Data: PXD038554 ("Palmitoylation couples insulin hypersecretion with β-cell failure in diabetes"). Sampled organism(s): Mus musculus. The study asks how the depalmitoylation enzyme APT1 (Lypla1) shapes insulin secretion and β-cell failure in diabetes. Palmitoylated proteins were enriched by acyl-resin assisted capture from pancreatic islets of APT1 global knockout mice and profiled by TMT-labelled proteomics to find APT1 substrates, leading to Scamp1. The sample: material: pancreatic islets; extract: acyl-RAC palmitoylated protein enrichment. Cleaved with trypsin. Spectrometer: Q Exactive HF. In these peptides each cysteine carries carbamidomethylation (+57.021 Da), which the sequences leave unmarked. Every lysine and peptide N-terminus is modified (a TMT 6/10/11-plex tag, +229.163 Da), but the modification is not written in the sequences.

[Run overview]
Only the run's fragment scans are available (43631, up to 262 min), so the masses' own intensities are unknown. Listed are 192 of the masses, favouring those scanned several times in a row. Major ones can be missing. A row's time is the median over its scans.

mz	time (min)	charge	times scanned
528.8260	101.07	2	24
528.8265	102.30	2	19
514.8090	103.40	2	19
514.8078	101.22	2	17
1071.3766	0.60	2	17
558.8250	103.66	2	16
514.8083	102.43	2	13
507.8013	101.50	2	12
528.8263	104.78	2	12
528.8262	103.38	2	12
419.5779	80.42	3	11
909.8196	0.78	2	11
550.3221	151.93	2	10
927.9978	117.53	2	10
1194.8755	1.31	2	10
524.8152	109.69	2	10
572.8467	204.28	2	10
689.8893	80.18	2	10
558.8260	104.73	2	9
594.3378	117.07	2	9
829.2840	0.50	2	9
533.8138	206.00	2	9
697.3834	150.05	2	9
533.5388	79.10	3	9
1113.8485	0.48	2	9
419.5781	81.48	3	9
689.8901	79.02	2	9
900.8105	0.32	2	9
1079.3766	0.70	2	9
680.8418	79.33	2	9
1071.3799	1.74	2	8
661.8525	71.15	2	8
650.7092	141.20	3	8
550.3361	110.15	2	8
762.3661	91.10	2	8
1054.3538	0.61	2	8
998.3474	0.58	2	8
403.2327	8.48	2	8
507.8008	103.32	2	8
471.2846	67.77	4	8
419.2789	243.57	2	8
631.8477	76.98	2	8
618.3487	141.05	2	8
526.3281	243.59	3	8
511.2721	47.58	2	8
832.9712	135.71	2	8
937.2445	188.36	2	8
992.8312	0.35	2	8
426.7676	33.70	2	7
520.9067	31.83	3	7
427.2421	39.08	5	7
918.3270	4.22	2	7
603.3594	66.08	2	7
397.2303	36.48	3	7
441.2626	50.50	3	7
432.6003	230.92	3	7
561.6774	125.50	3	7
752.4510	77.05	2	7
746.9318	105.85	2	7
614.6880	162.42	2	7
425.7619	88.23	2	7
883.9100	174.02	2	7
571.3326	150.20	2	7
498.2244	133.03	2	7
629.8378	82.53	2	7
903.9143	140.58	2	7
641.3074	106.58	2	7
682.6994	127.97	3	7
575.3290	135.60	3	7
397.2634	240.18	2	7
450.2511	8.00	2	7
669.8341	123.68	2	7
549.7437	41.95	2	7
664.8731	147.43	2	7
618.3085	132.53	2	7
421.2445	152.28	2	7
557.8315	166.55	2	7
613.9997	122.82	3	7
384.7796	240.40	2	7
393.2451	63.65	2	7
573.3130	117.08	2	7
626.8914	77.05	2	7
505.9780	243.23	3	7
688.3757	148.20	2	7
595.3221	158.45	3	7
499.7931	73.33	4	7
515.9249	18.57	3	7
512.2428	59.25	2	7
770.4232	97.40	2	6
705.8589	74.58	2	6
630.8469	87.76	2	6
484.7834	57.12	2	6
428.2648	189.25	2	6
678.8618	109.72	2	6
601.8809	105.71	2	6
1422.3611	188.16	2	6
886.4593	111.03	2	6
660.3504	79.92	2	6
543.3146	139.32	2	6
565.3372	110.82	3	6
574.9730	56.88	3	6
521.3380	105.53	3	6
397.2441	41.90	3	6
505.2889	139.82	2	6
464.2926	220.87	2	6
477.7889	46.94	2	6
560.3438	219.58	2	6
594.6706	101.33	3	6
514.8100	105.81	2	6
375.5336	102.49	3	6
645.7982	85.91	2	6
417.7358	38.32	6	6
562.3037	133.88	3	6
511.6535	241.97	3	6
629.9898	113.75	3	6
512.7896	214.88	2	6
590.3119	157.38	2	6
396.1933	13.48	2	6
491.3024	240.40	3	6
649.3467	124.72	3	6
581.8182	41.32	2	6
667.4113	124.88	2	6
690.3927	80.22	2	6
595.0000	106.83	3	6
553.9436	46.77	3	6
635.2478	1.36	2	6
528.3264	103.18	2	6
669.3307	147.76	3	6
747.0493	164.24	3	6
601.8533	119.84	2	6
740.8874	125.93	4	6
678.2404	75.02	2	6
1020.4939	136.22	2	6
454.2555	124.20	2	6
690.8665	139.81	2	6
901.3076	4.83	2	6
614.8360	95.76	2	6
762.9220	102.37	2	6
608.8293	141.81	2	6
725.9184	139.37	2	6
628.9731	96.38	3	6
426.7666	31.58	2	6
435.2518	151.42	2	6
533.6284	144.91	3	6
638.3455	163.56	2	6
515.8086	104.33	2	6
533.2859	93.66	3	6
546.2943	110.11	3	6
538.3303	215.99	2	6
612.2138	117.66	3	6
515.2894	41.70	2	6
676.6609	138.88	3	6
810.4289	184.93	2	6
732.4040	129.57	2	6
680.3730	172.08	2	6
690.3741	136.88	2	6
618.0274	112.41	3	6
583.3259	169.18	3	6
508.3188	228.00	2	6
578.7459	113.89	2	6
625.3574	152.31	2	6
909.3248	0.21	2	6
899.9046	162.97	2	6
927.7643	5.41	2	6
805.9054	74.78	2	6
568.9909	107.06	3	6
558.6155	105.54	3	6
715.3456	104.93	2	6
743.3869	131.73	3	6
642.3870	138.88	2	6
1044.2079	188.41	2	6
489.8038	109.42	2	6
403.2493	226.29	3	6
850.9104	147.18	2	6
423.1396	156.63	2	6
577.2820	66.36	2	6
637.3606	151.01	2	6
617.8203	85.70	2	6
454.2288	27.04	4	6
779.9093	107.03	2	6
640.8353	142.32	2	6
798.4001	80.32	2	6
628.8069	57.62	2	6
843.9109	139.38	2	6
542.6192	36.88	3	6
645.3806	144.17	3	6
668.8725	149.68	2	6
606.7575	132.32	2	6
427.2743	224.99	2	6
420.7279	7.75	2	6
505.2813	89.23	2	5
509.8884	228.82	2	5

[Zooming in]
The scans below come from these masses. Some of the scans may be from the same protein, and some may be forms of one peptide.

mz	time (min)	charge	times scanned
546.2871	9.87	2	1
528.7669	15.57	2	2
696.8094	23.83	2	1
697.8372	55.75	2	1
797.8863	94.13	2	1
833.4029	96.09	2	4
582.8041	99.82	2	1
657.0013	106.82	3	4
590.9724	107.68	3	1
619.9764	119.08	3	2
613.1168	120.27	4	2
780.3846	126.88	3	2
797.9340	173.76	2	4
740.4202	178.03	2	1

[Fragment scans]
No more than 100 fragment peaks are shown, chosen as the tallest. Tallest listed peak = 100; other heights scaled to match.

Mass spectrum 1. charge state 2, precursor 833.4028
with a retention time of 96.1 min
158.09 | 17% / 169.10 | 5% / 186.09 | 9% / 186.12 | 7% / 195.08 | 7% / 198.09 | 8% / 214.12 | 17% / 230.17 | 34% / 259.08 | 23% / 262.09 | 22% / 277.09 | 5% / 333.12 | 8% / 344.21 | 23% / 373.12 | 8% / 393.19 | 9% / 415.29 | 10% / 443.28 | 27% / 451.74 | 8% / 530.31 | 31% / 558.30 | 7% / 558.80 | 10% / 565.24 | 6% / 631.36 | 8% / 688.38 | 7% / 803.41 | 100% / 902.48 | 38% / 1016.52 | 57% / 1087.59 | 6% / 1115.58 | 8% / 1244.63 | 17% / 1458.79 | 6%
Peak assignments: 803.41 (b6), 1016.52 (b8), 902.48 (b7), 230.17 (cleaved tag), 530.31 (b3), 443.28 (b2), 344.21 (b1), 259.08 (int EM(+15.99)-H2O), 262.09 (int M(+15.99)N), 158.09 (int NA-CO), 214.12 (int VN), 1244.63 (b10), 415.29 (a2), 186.09 (int NA), 1115.58 (b9), 333.12 (int M(+15.99)NA), 631.36 (b4), 688.38 (b5), 186.12 (int VN-CO), 1087.59 (a9), 277.09 (int EM(+15.99))
Putative peptide: NVSTGDVNVEM(+15.99)NAA
Confidence: firm

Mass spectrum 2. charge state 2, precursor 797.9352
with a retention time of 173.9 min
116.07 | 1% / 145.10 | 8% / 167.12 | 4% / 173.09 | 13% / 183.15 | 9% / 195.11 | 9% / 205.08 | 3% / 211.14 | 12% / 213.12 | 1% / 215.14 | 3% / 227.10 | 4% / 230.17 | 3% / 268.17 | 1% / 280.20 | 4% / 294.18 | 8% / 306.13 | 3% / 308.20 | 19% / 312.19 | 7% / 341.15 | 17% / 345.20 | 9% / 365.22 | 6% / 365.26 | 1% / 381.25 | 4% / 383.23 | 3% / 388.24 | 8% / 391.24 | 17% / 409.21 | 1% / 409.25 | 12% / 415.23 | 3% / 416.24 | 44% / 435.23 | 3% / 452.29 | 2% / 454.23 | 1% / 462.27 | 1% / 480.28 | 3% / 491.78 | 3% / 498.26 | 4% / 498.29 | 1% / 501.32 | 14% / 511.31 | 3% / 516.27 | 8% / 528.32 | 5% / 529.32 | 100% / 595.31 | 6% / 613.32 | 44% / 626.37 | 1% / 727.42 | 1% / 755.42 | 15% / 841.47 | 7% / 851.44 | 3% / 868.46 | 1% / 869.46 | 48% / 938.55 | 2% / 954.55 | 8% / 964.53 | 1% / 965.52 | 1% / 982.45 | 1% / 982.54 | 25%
Peak assignments: 529.32 (b3), 869.46 (b6), 416.24 (b2), 613.32 (y6), 982.54 (b7), 308.20 (int LPP), 341.15 (int PEN), 755.42 (b5), 501.32 (a3), 173.09 (int TA), 211.14 (int IP), 409.25 (int PPLT), 183.15 (int IP-CO), 345.20 (b1), 195.11 (int PP), 388.24 (a2), 145.10 (int TA-CO), 954.55 (a7), 294.18 (int PLT-H2O), 516.27 (y5), 841.47 (a6), 312.19 (int PLT), 595.31 (y6-H2O), 227.10 (int PE), 167.12 (int PP-CO), 498.26 (y5-H2O), 851.44 (b6-H2O), 511.31 (b3-H2O), 480.28 (int PPLTA), 306.13 (y3), 230.17 (cleaved tag), 383.23 (int PLTA), 215.14 (int LT), 205.08 (y2), 965.52 (b7-NH3), 454.23 (int IPEN), 626.37 (b4), 727.42 (a5), 964.53 (b7-H2O)
Putative peptide: DAIPENLPPLTAD
Confidence: firm

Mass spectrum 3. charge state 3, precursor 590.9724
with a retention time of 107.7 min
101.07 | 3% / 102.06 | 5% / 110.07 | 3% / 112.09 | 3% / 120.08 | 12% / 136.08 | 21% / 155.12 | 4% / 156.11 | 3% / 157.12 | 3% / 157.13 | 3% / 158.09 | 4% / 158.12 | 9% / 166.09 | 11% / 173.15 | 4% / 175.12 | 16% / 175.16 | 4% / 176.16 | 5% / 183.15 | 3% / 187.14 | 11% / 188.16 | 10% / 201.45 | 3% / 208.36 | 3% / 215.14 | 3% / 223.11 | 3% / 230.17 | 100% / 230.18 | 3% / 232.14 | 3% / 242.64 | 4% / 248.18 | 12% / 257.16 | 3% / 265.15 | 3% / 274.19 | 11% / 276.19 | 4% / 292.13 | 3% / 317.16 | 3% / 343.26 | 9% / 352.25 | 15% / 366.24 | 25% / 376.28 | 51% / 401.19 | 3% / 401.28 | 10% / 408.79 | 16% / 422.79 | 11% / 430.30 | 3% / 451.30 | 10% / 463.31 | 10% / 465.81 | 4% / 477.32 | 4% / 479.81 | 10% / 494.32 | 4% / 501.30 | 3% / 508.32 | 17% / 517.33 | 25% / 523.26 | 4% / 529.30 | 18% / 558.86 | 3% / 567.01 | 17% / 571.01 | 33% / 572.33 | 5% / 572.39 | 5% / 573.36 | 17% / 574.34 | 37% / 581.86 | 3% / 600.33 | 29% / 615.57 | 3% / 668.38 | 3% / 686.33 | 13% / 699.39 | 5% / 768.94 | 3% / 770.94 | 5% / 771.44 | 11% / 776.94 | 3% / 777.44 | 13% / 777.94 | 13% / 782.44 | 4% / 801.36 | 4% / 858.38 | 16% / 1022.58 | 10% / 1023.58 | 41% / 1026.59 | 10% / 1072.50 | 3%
Peak assignments: 230.17 (cleaved tag), 600.33 (b4), 136.08 (imm Y), 529.30 (b3), 175.12 (y1), 858.38 (y7), 686.33 (y5), 572.33 (a4), 699.39 (b5), 158.09 (y1-NH3), 782.44 (b6-H2O), 801.36 (y6), 523.26 (y4), 1072.50 (y9), 101.07 (imm Q), 232.14 (y2), 501.30 (a3), 112.09 (imm R-NH3)
Putative peptide: QGNAVTLGDYYQGR
Confidence: firm

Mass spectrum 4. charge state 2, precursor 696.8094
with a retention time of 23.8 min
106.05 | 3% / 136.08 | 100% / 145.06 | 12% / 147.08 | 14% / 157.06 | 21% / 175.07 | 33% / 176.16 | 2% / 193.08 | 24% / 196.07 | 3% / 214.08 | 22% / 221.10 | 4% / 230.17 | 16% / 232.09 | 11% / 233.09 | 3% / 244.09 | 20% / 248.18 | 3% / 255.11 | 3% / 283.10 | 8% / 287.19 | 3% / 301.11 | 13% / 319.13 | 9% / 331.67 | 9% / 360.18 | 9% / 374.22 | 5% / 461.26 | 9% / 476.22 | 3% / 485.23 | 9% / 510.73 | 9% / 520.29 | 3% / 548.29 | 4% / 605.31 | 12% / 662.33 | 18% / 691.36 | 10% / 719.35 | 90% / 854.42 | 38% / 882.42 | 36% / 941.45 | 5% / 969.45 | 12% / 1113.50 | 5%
Peak assignments: 136.08 (imm Y), 719.35 (b7), 854.42 (a8), 882.42 (b8), 175.07 (y2-H2O), 193.08 (y2), 214.08 (int SSG-H2O), 662.33 (b6), 230.17 (cleaved tag), 605.31 (b5), 969.45 (b9), 145.06 (int SG), 232.09 (int SSG), 691.36 (a7), 461.26 (b3), 319.13 (y4-H2O), 941.45 (a9), 374.22 (b2), 1113.50 (b11), 548.29 (b4), 520.29 (a4), 106.05 (y1), 287.19 (b1)
Putative peptide: GSSSGGGYSSGSSS
Confidence: firm

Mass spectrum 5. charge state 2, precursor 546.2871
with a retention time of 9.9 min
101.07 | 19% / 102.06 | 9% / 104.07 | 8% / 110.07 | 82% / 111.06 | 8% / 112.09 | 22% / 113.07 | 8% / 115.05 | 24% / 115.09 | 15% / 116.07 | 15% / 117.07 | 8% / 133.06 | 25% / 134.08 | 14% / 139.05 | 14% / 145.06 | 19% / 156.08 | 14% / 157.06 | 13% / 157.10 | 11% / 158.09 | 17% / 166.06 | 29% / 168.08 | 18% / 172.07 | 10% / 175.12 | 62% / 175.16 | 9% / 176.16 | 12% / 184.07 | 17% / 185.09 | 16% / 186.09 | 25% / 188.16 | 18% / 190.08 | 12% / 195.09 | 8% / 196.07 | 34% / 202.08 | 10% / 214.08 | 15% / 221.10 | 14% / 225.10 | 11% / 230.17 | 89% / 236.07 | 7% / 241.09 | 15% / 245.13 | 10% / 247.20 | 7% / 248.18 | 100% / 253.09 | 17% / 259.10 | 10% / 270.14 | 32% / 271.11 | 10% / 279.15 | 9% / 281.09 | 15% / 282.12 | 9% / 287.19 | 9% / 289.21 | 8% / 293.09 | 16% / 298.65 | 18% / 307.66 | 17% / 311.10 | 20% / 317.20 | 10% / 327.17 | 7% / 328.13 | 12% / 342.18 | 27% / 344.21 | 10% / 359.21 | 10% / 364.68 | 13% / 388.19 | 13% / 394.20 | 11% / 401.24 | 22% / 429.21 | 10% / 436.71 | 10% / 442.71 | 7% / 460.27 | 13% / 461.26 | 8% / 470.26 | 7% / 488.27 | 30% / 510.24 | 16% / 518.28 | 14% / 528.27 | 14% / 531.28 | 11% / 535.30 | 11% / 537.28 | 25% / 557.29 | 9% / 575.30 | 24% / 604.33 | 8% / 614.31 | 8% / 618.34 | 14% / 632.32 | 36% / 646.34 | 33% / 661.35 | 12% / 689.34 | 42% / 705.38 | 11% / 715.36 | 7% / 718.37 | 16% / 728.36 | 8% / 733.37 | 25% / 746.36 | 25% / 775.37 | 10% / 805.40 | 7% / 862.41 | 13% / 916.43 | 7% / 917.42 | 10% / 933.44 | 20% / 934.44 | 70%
Peak assignments: 230.17 (cleaved tag), 175.12 (y1), 646.34 (b5), 342.18 (y3-NH3), 537.28 (parent-H2O++), 733.37 (b6), 112.09 (imm R-NH3), 101.07 (imm Q), 158.09 (y1-NH3), 618.34 (a5), 518.28 (b4), 388.19 (y8++), 705.38 (a6), 359.21 (y3), 317.20 (b1), 245.13 (y2-NH3), 775.37 (y8), 429.21 (y4-NH3), 461.26 (b3), 289.21 (a1), 715.36 (b6-H2O)
Putative peptide: SGSGQSPSR
Confidence: firm

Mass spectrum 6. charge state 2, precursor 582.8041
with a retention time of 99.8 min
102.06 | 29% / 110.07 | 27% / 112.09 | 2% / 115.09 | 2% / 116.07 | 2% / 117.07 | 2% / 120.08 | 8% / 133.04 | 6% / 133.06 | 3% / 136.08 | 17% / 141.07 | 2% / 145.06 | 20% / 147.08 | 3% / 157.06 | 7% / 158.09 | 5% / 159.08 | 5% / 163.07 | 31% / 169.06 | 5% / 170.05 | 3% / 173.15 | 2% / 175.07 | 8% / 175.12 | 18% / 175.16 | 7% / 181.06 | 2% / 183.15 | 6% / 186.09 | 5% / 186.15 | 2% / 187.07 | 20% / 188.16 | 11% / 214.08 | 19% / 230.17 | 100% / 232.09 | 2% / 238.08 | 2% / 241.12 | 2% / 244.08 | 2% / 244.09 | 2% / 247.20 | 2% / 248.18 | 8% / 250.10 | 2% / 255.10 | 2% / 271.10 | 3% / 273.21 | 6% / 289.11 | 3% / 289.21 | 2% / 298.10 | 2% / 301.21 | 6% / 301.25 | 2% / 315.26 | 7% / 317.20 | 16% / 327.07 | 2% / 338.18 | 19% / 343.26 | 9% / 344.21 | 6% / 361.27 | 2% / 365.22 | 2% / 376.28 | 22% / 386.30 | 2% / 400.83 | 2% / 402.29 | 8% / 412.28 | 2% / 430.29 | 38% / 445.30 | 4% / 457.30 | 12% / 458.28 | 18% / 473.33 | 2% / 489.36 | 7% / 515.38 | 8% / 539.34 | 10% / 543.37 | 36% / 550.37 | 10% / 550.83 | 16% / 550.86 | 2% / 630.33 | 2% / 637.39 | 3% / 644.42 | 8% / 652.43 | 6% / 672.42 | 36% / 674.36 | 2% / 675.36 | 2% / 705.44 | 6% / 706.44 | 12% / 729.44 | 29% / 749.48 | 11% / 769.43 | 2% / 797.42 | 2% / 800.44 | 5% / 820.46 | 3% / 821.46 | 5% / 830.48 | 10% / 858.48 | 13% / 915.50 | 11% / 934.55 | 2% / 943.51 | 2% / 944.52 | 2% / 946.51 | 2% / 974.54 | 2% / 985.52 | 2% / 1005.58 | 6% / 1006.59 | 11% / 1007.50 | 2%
Peak assignments: 230.17 (cleaved tag), 430.29 (b2), 672.42 (b4), 543.37 (b3), 163.07 (y2), 729.44 (b5), 102.06 (imm E), 145.06 (y2-H2O), 317.20 (b1), 858.48 (b6), 915.50 (b7), 830.48 (a6), 402.29 (a2), 644.42 (a4), 515.38 (a3), 289.11 (y4-H2O), 244.09 (int GEG), 289.21 (a1), 412.28 (b2-H2O), 250.10 (y3), 232.09 (y3-H2O)
Putative peptide: SLLEGEGSSG
Confidence: firm

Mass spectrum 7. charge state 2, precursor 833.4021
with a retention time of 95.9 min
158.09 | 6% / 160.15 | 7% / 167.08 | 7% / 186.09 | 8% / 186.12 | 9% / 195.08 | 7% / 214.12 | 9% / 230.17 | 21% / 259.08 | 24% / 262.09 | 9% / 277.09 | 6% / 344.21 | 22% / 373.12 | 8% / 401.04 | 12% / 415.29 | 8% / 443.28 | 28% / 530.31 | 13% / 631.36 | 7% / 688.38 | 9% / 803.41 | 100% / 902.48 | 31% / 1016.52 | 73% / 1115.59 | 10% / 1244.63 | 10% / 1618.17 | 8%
The same precursor as scan 1 and at about the same time. Shared peaks include scan 1's b3, b4, b5, b6, b7, b8, b9 and b10.
Peak assignments: 803.41 (b6), 1016.52 (b8), 902.48 (b7), 443.28 (b2), 259.08 (int EM(+15.99)-H2O), 344.21 (b1), 230.17 (cleaved tag), 530.31 (b3), 1115.59 (b9), 1244.63 (b10), 262.09 (int M(+15.99)N), 214.12 (int VN), 688.38 (b5), 186.12 (int VN-CO), 186.09 (int NA), 415.29 (a2), 631.36 (b4), 158.09 (int NA-CO), 277.09 (int EM(+15.99))
Putative peptide: NVSTGDVNVEM(+15.99)NAA
Confidence: firm

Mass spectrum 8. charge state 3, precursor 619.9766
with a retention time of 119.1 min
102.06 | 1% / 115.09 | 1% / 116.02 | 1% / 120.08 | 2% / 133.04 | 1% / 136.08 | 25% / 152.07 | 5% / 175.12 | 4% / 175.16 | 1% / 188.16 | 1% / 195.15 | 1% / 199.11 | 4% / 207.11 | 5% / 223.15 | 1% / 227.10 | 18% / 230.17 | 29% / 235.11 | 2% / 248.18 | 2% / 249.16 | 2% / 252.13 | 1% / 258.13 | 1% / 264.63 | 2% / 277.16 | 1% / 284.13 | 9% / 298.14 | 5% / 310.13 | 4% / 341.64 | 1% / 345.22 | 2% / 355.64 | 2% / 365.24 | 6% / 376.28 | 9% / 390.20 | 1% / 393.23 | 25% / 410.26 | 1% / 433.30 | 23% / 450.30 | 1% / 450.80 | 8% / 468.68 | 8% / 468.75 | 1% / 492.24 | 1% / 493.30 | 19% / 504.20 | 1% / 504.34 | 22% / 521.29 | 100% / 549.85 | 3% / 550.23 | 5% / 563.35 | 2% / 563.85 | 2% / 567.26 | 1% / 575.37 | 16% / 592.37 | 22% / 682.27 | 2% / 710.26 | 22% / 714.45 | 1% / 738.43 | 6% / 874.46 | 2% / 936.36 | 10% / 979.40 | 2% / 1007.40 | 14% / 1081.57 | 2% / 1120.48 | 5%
Peak assignments: 230.17 (cleaved tag), 136.08 (imm Y), 433.30 (y2), 710.26 (b3), 504.34 (y3), 575.37 (y4), 1007.40 (b6), 936.36 (b5), 376.28 (y1), 738.43 (y5), 298.14 (int PEA), 1120.48 (b7), 550.23 (b2), 682.27 (a3), 979.40 (a6), 102.06 (imm E), 390.20 (b1), 133.04 (imm C(cam))
Putative peptide: CCCPEALYAAGK
Confidence: firm

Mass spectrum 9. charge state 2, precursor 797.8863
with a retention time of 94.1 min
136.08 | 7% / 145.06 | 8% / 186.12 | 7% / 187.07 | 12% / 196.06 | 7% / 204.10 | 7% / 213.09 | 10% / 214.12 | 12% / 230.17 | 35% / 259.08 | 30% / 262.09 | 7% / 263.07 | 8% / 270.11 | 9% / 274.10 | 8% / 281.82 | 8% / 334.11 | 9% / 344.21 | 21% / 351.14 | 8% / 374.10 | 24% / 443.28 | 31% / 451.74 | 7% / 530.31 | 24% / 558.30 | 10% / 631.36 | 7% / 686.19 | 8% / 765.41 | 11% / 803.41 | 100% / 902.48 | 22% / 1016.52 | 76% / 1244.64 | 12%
Compared with scan 7, this peptide measures about 71.03 Da lighter. The peaks in common include scan 7's b1, b2, b3, b4, b6, b7, b8 and b10.
Peak assignments: 803.41 (b6), 1016.52 (b8), 230.17 (cleaved tag), 443.28 (b2), 530.31 (b3), 902.48 (b7), 344.21 (b1), 214.12 (int VN), 1244.64 (b10), 187.07 (y2-NH3), 334.11 (y3-NH3), 351.14 (y3), 274.10 (int TGD), 631.36 (b4), 204.10 (y2), 186.12 (int VN-CO), 262.09 (int M(+15.99)N)
Putative peptide: NVSTGDVNVEM(+15.99)NA
Confidence: firm

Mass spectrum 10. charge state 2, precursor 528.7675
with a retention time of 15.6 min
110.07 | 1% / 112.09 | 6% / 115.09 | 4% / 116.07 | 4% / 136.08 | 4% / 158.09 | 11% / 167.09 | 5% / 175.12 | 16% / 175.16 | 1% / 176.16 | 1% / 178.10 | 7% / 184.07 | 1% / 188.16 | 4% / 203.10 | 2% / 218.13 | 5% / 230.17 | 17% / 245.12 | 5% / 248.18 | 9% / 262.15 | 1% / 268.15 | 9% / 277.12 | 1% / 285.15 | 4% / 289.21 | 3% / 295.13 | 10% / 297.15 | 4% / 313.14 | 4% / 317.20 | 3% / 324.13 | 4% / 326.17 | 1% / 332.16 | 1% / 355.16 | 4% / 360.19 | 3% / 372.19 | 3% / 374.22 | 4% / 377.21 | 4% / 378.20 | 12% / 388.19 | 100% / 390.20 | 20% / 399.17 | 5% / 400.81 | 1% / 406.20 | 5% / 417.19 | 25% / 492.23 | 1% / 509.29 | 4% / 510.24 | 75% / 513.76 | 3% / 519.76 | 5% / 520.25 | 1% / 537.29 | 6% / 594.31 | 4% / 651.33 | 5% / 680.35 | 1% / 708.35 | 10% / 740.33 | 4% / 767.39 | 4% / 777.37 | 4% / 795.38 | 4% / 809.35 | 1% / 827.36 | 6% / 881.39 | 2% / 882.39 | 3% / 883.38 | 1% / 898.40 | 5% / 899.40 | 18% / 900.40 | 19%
Peak assignments: 230.17 (cleaved tag), 175.12 (y1), 158.09 (y1-NH3), 708.35 (b6), 537.29 (b3), 112.09 (imm R-NH3), 651.33 (b5), 245.12 (y2-NH3), 519.76 (parent-H2O++), 767.39 (a7), 374.22 (b2), 136.08 (imm Y), 509.29 (a3), 594.31 (b4), 740.33 (y8), 795.38 (b7), 777.37 (b7-H2O), 289.21 (a1), 317.20 (b1), 680.35 (a6), 332.16 (y3-NH3), 520.25 (y6), 262.15 (y2)
Putative peptide: SGYGGGSSR
Confidence: firm

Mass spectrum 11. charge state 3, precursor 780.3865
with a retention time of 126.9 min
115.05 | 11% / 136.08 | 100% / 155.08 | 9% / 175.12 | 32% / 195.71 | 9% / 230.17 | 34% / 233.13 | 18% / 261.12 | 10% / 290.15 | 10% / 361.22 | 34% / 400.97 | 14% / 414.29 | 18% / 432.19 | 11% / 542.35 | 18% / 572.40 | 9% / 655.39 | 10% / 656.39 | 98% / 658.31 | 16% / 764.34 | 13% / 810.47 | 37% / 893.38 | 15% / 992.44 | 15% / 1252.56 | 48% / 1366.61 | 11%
Peak assignments: 136.08 (imm Y), 656.39 (b5), 1252.56 (y10), 810.47 (b7), 361.22 (y3), 230.17 (cleaved tag), 175.12 (y1), 233.13 (int PY-CO), 542.35 (b4), 414.29 (b2), 893.38 (y7), 992.44 (y8), 764.34 (y6), 1366.61 (y11), 432.19 (int NPGY), 261.12 (int PY), 155.08 (int PG)
Putative peptide: LAAGNPGYNPYVECQDSVR
Confidence: firm

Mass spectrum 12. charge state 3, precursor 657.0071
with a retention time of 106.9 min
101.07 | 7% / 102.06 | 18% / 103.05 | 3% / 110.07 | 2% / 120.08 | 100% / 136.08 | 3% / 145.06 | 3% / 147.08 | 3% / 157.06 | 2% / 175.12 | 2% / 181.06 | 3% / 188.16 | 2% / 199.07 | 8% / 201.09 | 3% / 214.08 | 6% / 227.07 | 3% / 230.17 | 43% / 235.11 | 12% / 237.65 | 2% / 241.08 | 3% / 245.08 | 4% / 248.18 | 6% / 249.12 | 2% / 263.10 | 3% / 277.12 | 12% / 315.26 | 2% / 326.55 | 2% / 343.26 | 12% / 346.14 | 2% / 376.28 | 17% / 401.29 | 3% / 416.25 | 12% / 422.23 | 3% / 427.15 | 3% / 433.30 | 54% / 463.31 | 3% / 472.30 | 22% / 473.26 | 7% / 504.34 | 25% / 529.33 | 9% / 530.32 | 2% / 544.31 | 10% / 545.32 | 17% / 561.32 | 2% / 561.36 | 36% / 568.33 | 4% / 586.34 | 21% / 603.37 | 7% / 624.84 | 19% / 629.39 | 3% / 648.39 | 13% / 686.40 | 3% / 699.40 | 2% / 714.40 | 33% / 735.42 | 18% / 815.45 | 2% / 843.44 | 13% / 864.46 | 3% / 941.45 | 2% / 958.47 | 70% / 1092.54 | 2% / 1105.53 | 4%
Peak assignments: 120.08 (imm F), 958.47 (b7), 433.30 (y2), 230.17 (cleaved tag), 561.36 (y4), 714.40 (b5), 504.34 (y3), 472.30 (b2), 586.34 (b4), 102.06 (imm E), 735.42 (y6), 376.28 (y1), 648.39 (y5), 843.44 (b6), 343.26 (b1), 235.11 (int DF-CO), 277.12 (int FE), 101.07 (imm Q), 245.08 (int ED), 1105.53 (b8), 568.33 (b4-H2O), 145.06 (int SG), 864.46 (y7), 227.07 (int ED-H2O), 263.10 (int DF), 941.45 (b7-NH3), 815.45 (a6), 315.26 (a1), 249.12 (int FE-CO)
Putative peptide: LEGGQEDFESSGAGK
Confidence: firm

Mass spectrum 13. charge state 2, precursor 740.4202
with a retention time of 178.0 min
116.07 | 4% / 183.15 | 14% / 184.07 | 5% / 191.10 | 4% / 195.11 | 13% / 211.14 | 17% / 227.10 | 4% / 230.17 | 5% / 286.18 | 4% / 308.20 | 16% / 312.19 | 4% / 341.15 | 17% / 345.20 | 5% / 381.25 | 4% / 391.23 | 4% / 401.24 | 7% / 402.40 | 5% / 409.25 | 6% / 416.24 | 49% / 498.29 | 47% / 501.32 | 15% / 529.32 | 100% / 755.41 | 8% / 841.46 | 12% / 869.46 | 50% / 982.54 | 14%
Compared with scan 2, the neutral mass is about 115.03 Da lighter. Shared peaks include scan 2's b1, b2, b3, b5, b6 and b7. Shifted by that mass: that scan's y3 to 191.10 (y2 here), y5 to 401.24 (y4 here), y6 to 498.29 (y5 here).
Peak assignments: 529.32 (b3), 869.46 (b6), 416.24 (b2), 498.29 (y5), 211.14 (int IP), 341.15 (int PEN), 308.20 (int LPP), 501.32 (a3), 183.15 (int IP-CO), 982.54 (b7), 195.11 (int PP), 841.46 (a6), 755.41 (b5), 401.24 (y4), 409.25 (int PPLT), 230.17 (cleaved tag), 345.20 (b1), 312.19 (int PLT), 227.10 (int PE), 286.18 (y3-H2O), 191.10 (y2)
Putative peptide: DAIPENLPPLTA
Confidence: firm

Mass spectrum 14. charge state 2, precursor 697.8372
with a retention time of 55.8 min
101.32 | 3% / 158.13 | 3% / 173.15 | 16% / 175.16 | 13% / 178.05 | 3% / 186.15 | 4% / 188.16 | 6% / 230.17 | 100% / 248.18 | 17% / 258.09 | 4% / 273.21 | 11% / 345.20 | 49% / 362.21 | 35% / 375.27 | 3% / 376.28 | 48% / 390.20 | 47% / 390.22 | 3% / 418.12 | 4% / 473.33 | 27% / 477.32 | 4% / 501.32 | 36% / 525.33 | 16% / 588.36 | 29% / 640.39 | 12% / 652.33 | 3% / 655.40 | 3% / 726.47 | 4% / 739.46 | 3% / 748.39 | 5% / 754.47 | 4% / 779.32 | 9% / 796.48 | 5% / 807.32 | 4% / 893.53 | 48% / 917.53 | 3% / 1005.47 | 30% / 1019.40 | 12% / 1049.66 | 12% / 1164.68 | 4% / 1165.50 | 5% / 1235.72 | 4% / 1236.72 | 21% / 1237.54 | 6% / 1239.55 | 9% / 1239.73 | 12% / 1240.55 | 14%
Peak assignments: 230.17 (cleaved tag), 376.28 (y1), 390.20 (b1), 362.21 (a1), 1005.47 (y6), 588.36 (y3), 1019.40 (b6), 779.32 (a4), 748.39 (y4), 807.32 (b4), 418.12 (int PCC)
Putative peptide: CPCCPDK
Confidence: good

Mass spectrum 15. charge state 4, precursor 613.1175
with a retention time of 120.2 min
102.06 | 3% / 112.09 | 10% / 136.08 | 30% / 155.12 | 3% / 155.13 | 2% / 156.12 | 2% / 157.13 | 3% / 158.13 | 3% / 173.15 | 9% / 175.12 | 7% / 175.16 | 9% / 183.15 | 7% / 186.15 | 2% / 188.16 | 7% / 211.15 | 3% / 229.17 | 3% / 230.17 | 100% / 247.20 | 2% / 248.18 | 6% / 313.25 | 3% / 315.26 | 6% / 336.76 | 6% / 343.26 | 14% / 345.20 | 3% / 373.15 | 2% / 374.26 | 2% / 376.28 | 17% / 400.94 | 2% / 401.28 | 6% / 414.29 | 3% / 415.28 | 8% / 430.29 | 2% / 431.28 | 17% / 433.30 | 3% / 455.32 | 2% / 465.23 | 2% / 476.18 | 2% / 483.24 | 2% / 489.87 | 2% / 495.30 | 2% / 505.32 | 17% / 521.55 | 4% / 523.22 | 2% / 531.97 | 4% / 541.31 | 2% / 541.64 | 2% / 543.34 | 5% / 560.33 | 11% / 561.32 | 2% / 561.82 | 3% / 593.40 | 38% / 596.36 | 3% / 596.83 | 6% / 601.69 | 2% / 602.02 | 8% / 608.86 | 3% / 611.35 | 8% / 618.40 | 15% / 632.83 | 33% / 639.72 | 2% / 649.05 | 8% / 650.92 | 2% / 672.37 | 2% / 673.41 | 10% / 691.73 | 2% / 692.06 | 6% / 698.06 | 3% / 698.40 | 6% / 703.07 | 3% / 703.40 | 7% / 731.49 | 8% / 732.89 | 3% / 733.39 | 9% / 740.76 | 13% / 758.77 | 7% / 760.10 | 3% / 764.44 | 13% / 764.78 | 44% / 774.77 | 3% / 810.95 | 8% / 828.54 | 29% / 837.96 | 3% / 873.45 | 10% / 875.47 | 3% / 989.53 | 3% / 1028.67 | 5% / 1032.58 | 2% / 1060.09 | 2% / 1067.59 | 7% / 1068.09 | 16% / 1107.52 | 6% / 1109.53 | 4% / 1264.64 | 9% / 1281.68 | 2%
Peak assignments: 230.17 (cleaved tag), 593.40 (y6++), 632.83 (b6++), 828.54 (y5), 505.32 (y2), 376.28 (y1), 618.40 (y3), 343.26 (b1), 1264.64 (b6), 415.28 (b3++), 649.05 (b10+++), 810.95 (y9++), 611.35 (b9+++), 731.49 (y4), 703.40 (y11+++ 13C), 315.26 (a1), 692.06 (b11+++), 102.06 (imm E), 703.07 (y11+++), 608.86 (parent-NH3++++), 875.47 (y10++), 541.64 (b7+++ 13C), 541.31 (b7+++), 495.30 (b4++), 650.92 (y7++)
Putative peptide: LKECCDKPLLEK
Confidence: firm

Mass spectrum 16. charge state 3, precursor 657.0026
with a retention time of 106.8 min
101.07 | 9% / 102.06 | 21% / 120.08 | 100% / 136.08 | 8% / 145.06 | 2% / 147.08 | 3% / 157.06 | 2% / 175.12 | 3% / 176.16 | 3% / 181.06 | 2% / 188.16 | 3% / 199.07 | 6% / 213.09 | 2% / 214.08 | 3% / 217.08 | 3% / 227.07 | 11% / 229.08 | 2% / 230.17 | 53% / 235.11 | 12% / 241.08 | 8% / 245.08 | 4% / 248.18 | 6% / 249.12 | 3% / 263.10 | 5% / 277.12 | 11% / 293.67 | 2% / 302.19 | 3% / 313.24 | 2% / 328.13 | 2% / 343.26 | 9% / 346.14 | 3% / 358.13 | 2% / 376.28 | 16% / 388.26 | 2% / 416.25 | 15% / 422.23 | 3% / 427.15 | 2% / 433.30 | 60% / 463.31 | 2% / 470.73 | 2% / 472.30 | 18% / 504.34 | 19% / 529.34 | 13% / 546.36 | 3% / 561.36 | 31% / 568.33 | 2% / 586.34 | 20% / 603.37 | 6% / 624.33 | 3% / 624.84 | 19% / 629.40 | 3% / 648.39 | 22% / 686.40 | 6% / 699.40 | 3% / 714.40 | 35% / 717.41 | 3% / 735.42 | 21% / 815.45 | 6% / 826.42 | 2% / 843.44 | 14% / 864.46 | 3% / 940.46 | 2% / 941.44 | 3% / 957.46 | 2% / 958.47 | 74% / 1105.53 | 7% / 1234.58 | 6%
Same precursor as scan 12 and at about the same time. The peaks in common include scan 12's b8, y1, y2, y3, y4, y5, y6 and y7.
Peak assignments: 120.08 (imm F), 958.47 (b7), 433.30 (y2), 230.17 (cleaved tag), 714.40 (b5), 561.36 (y4), 648.39 (y5), 735.42 (y6), 102.06 (imm E), 586.34 (b4), 504.34 (y3), 472.30 (b2), 376.28 (y1), 843.44 (b6), 235.11 (int DF-CO), 227.07 (int ED-H2O), 277.12 (int FE), 343.26 (b1), 101.07 (imm Q), 1105.53 (b8), 199.07 (int ES-H2O), 1234.58 (b9), 686.40 (a5), 815.45 (a6), 263.10 (int DF), 245.08 (int ED), 717.41 (y6-H2O), 249.12 (int FE-CO), 864.46 (y7), 217.08 (int ES), 941.44 (b7-NH3), 826.42 (b6-NH3), 568.33 (b4-H2O), 940.46 (b7-H2O), 145.06 (int SG)
Putative peptide: LEGGQEDFESSGAGK
Confidence: firm

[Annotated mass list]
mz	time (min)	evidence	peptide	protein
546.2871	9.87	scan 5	SGSGQSPSR	-
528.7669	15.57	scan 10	SGYGGGSSR	-
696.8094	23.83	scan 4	GSSSGGGYSSGSSS	-
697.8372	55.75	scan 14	CPCCPDK	Lsr
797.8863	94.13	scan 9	NVSTGDVNVEM(+15.99)NA	-
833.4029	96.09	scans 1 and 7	NVSTGDVNVEM(+15.99)NAA	-
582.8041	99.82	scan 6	SLLEGEGSSG	-
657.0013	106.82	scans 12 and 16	LEGGQEDFESSGAGK	-
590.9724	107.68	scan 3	QGNAVTLGDYYQGR	Lsr
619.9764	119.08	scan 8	CCCPEALYAAGK	Lsr
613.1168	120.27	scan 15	LKECCDKPLLEK	ALB of Bos taurus, a contaminant
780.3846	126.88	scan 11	LAAGNPGYNPYVECQDSVR	Lsr
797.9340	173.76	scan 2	DAIPENLPPLTAD	ALB of Bos taurus, a contaminant
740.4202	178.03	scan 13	DAIPENLPPLTA	ALB of Bos taurus, a contaminant

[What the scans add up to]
- Scans 2, 13 and 15: 3 peptides of Albumin (ALB, P02769, Bos taurus), a common contaminant. These scans cover residues 298-309 and 319-331 of its 607 residues.
- Scans 3, 8, 11 and 14: 4 peptides of Lipolysis-stimulated lipoprotein receptor (Lsr, Q99KG5). These scans cover residues 100-118, 127-140 and 242-260 of its 594 residues.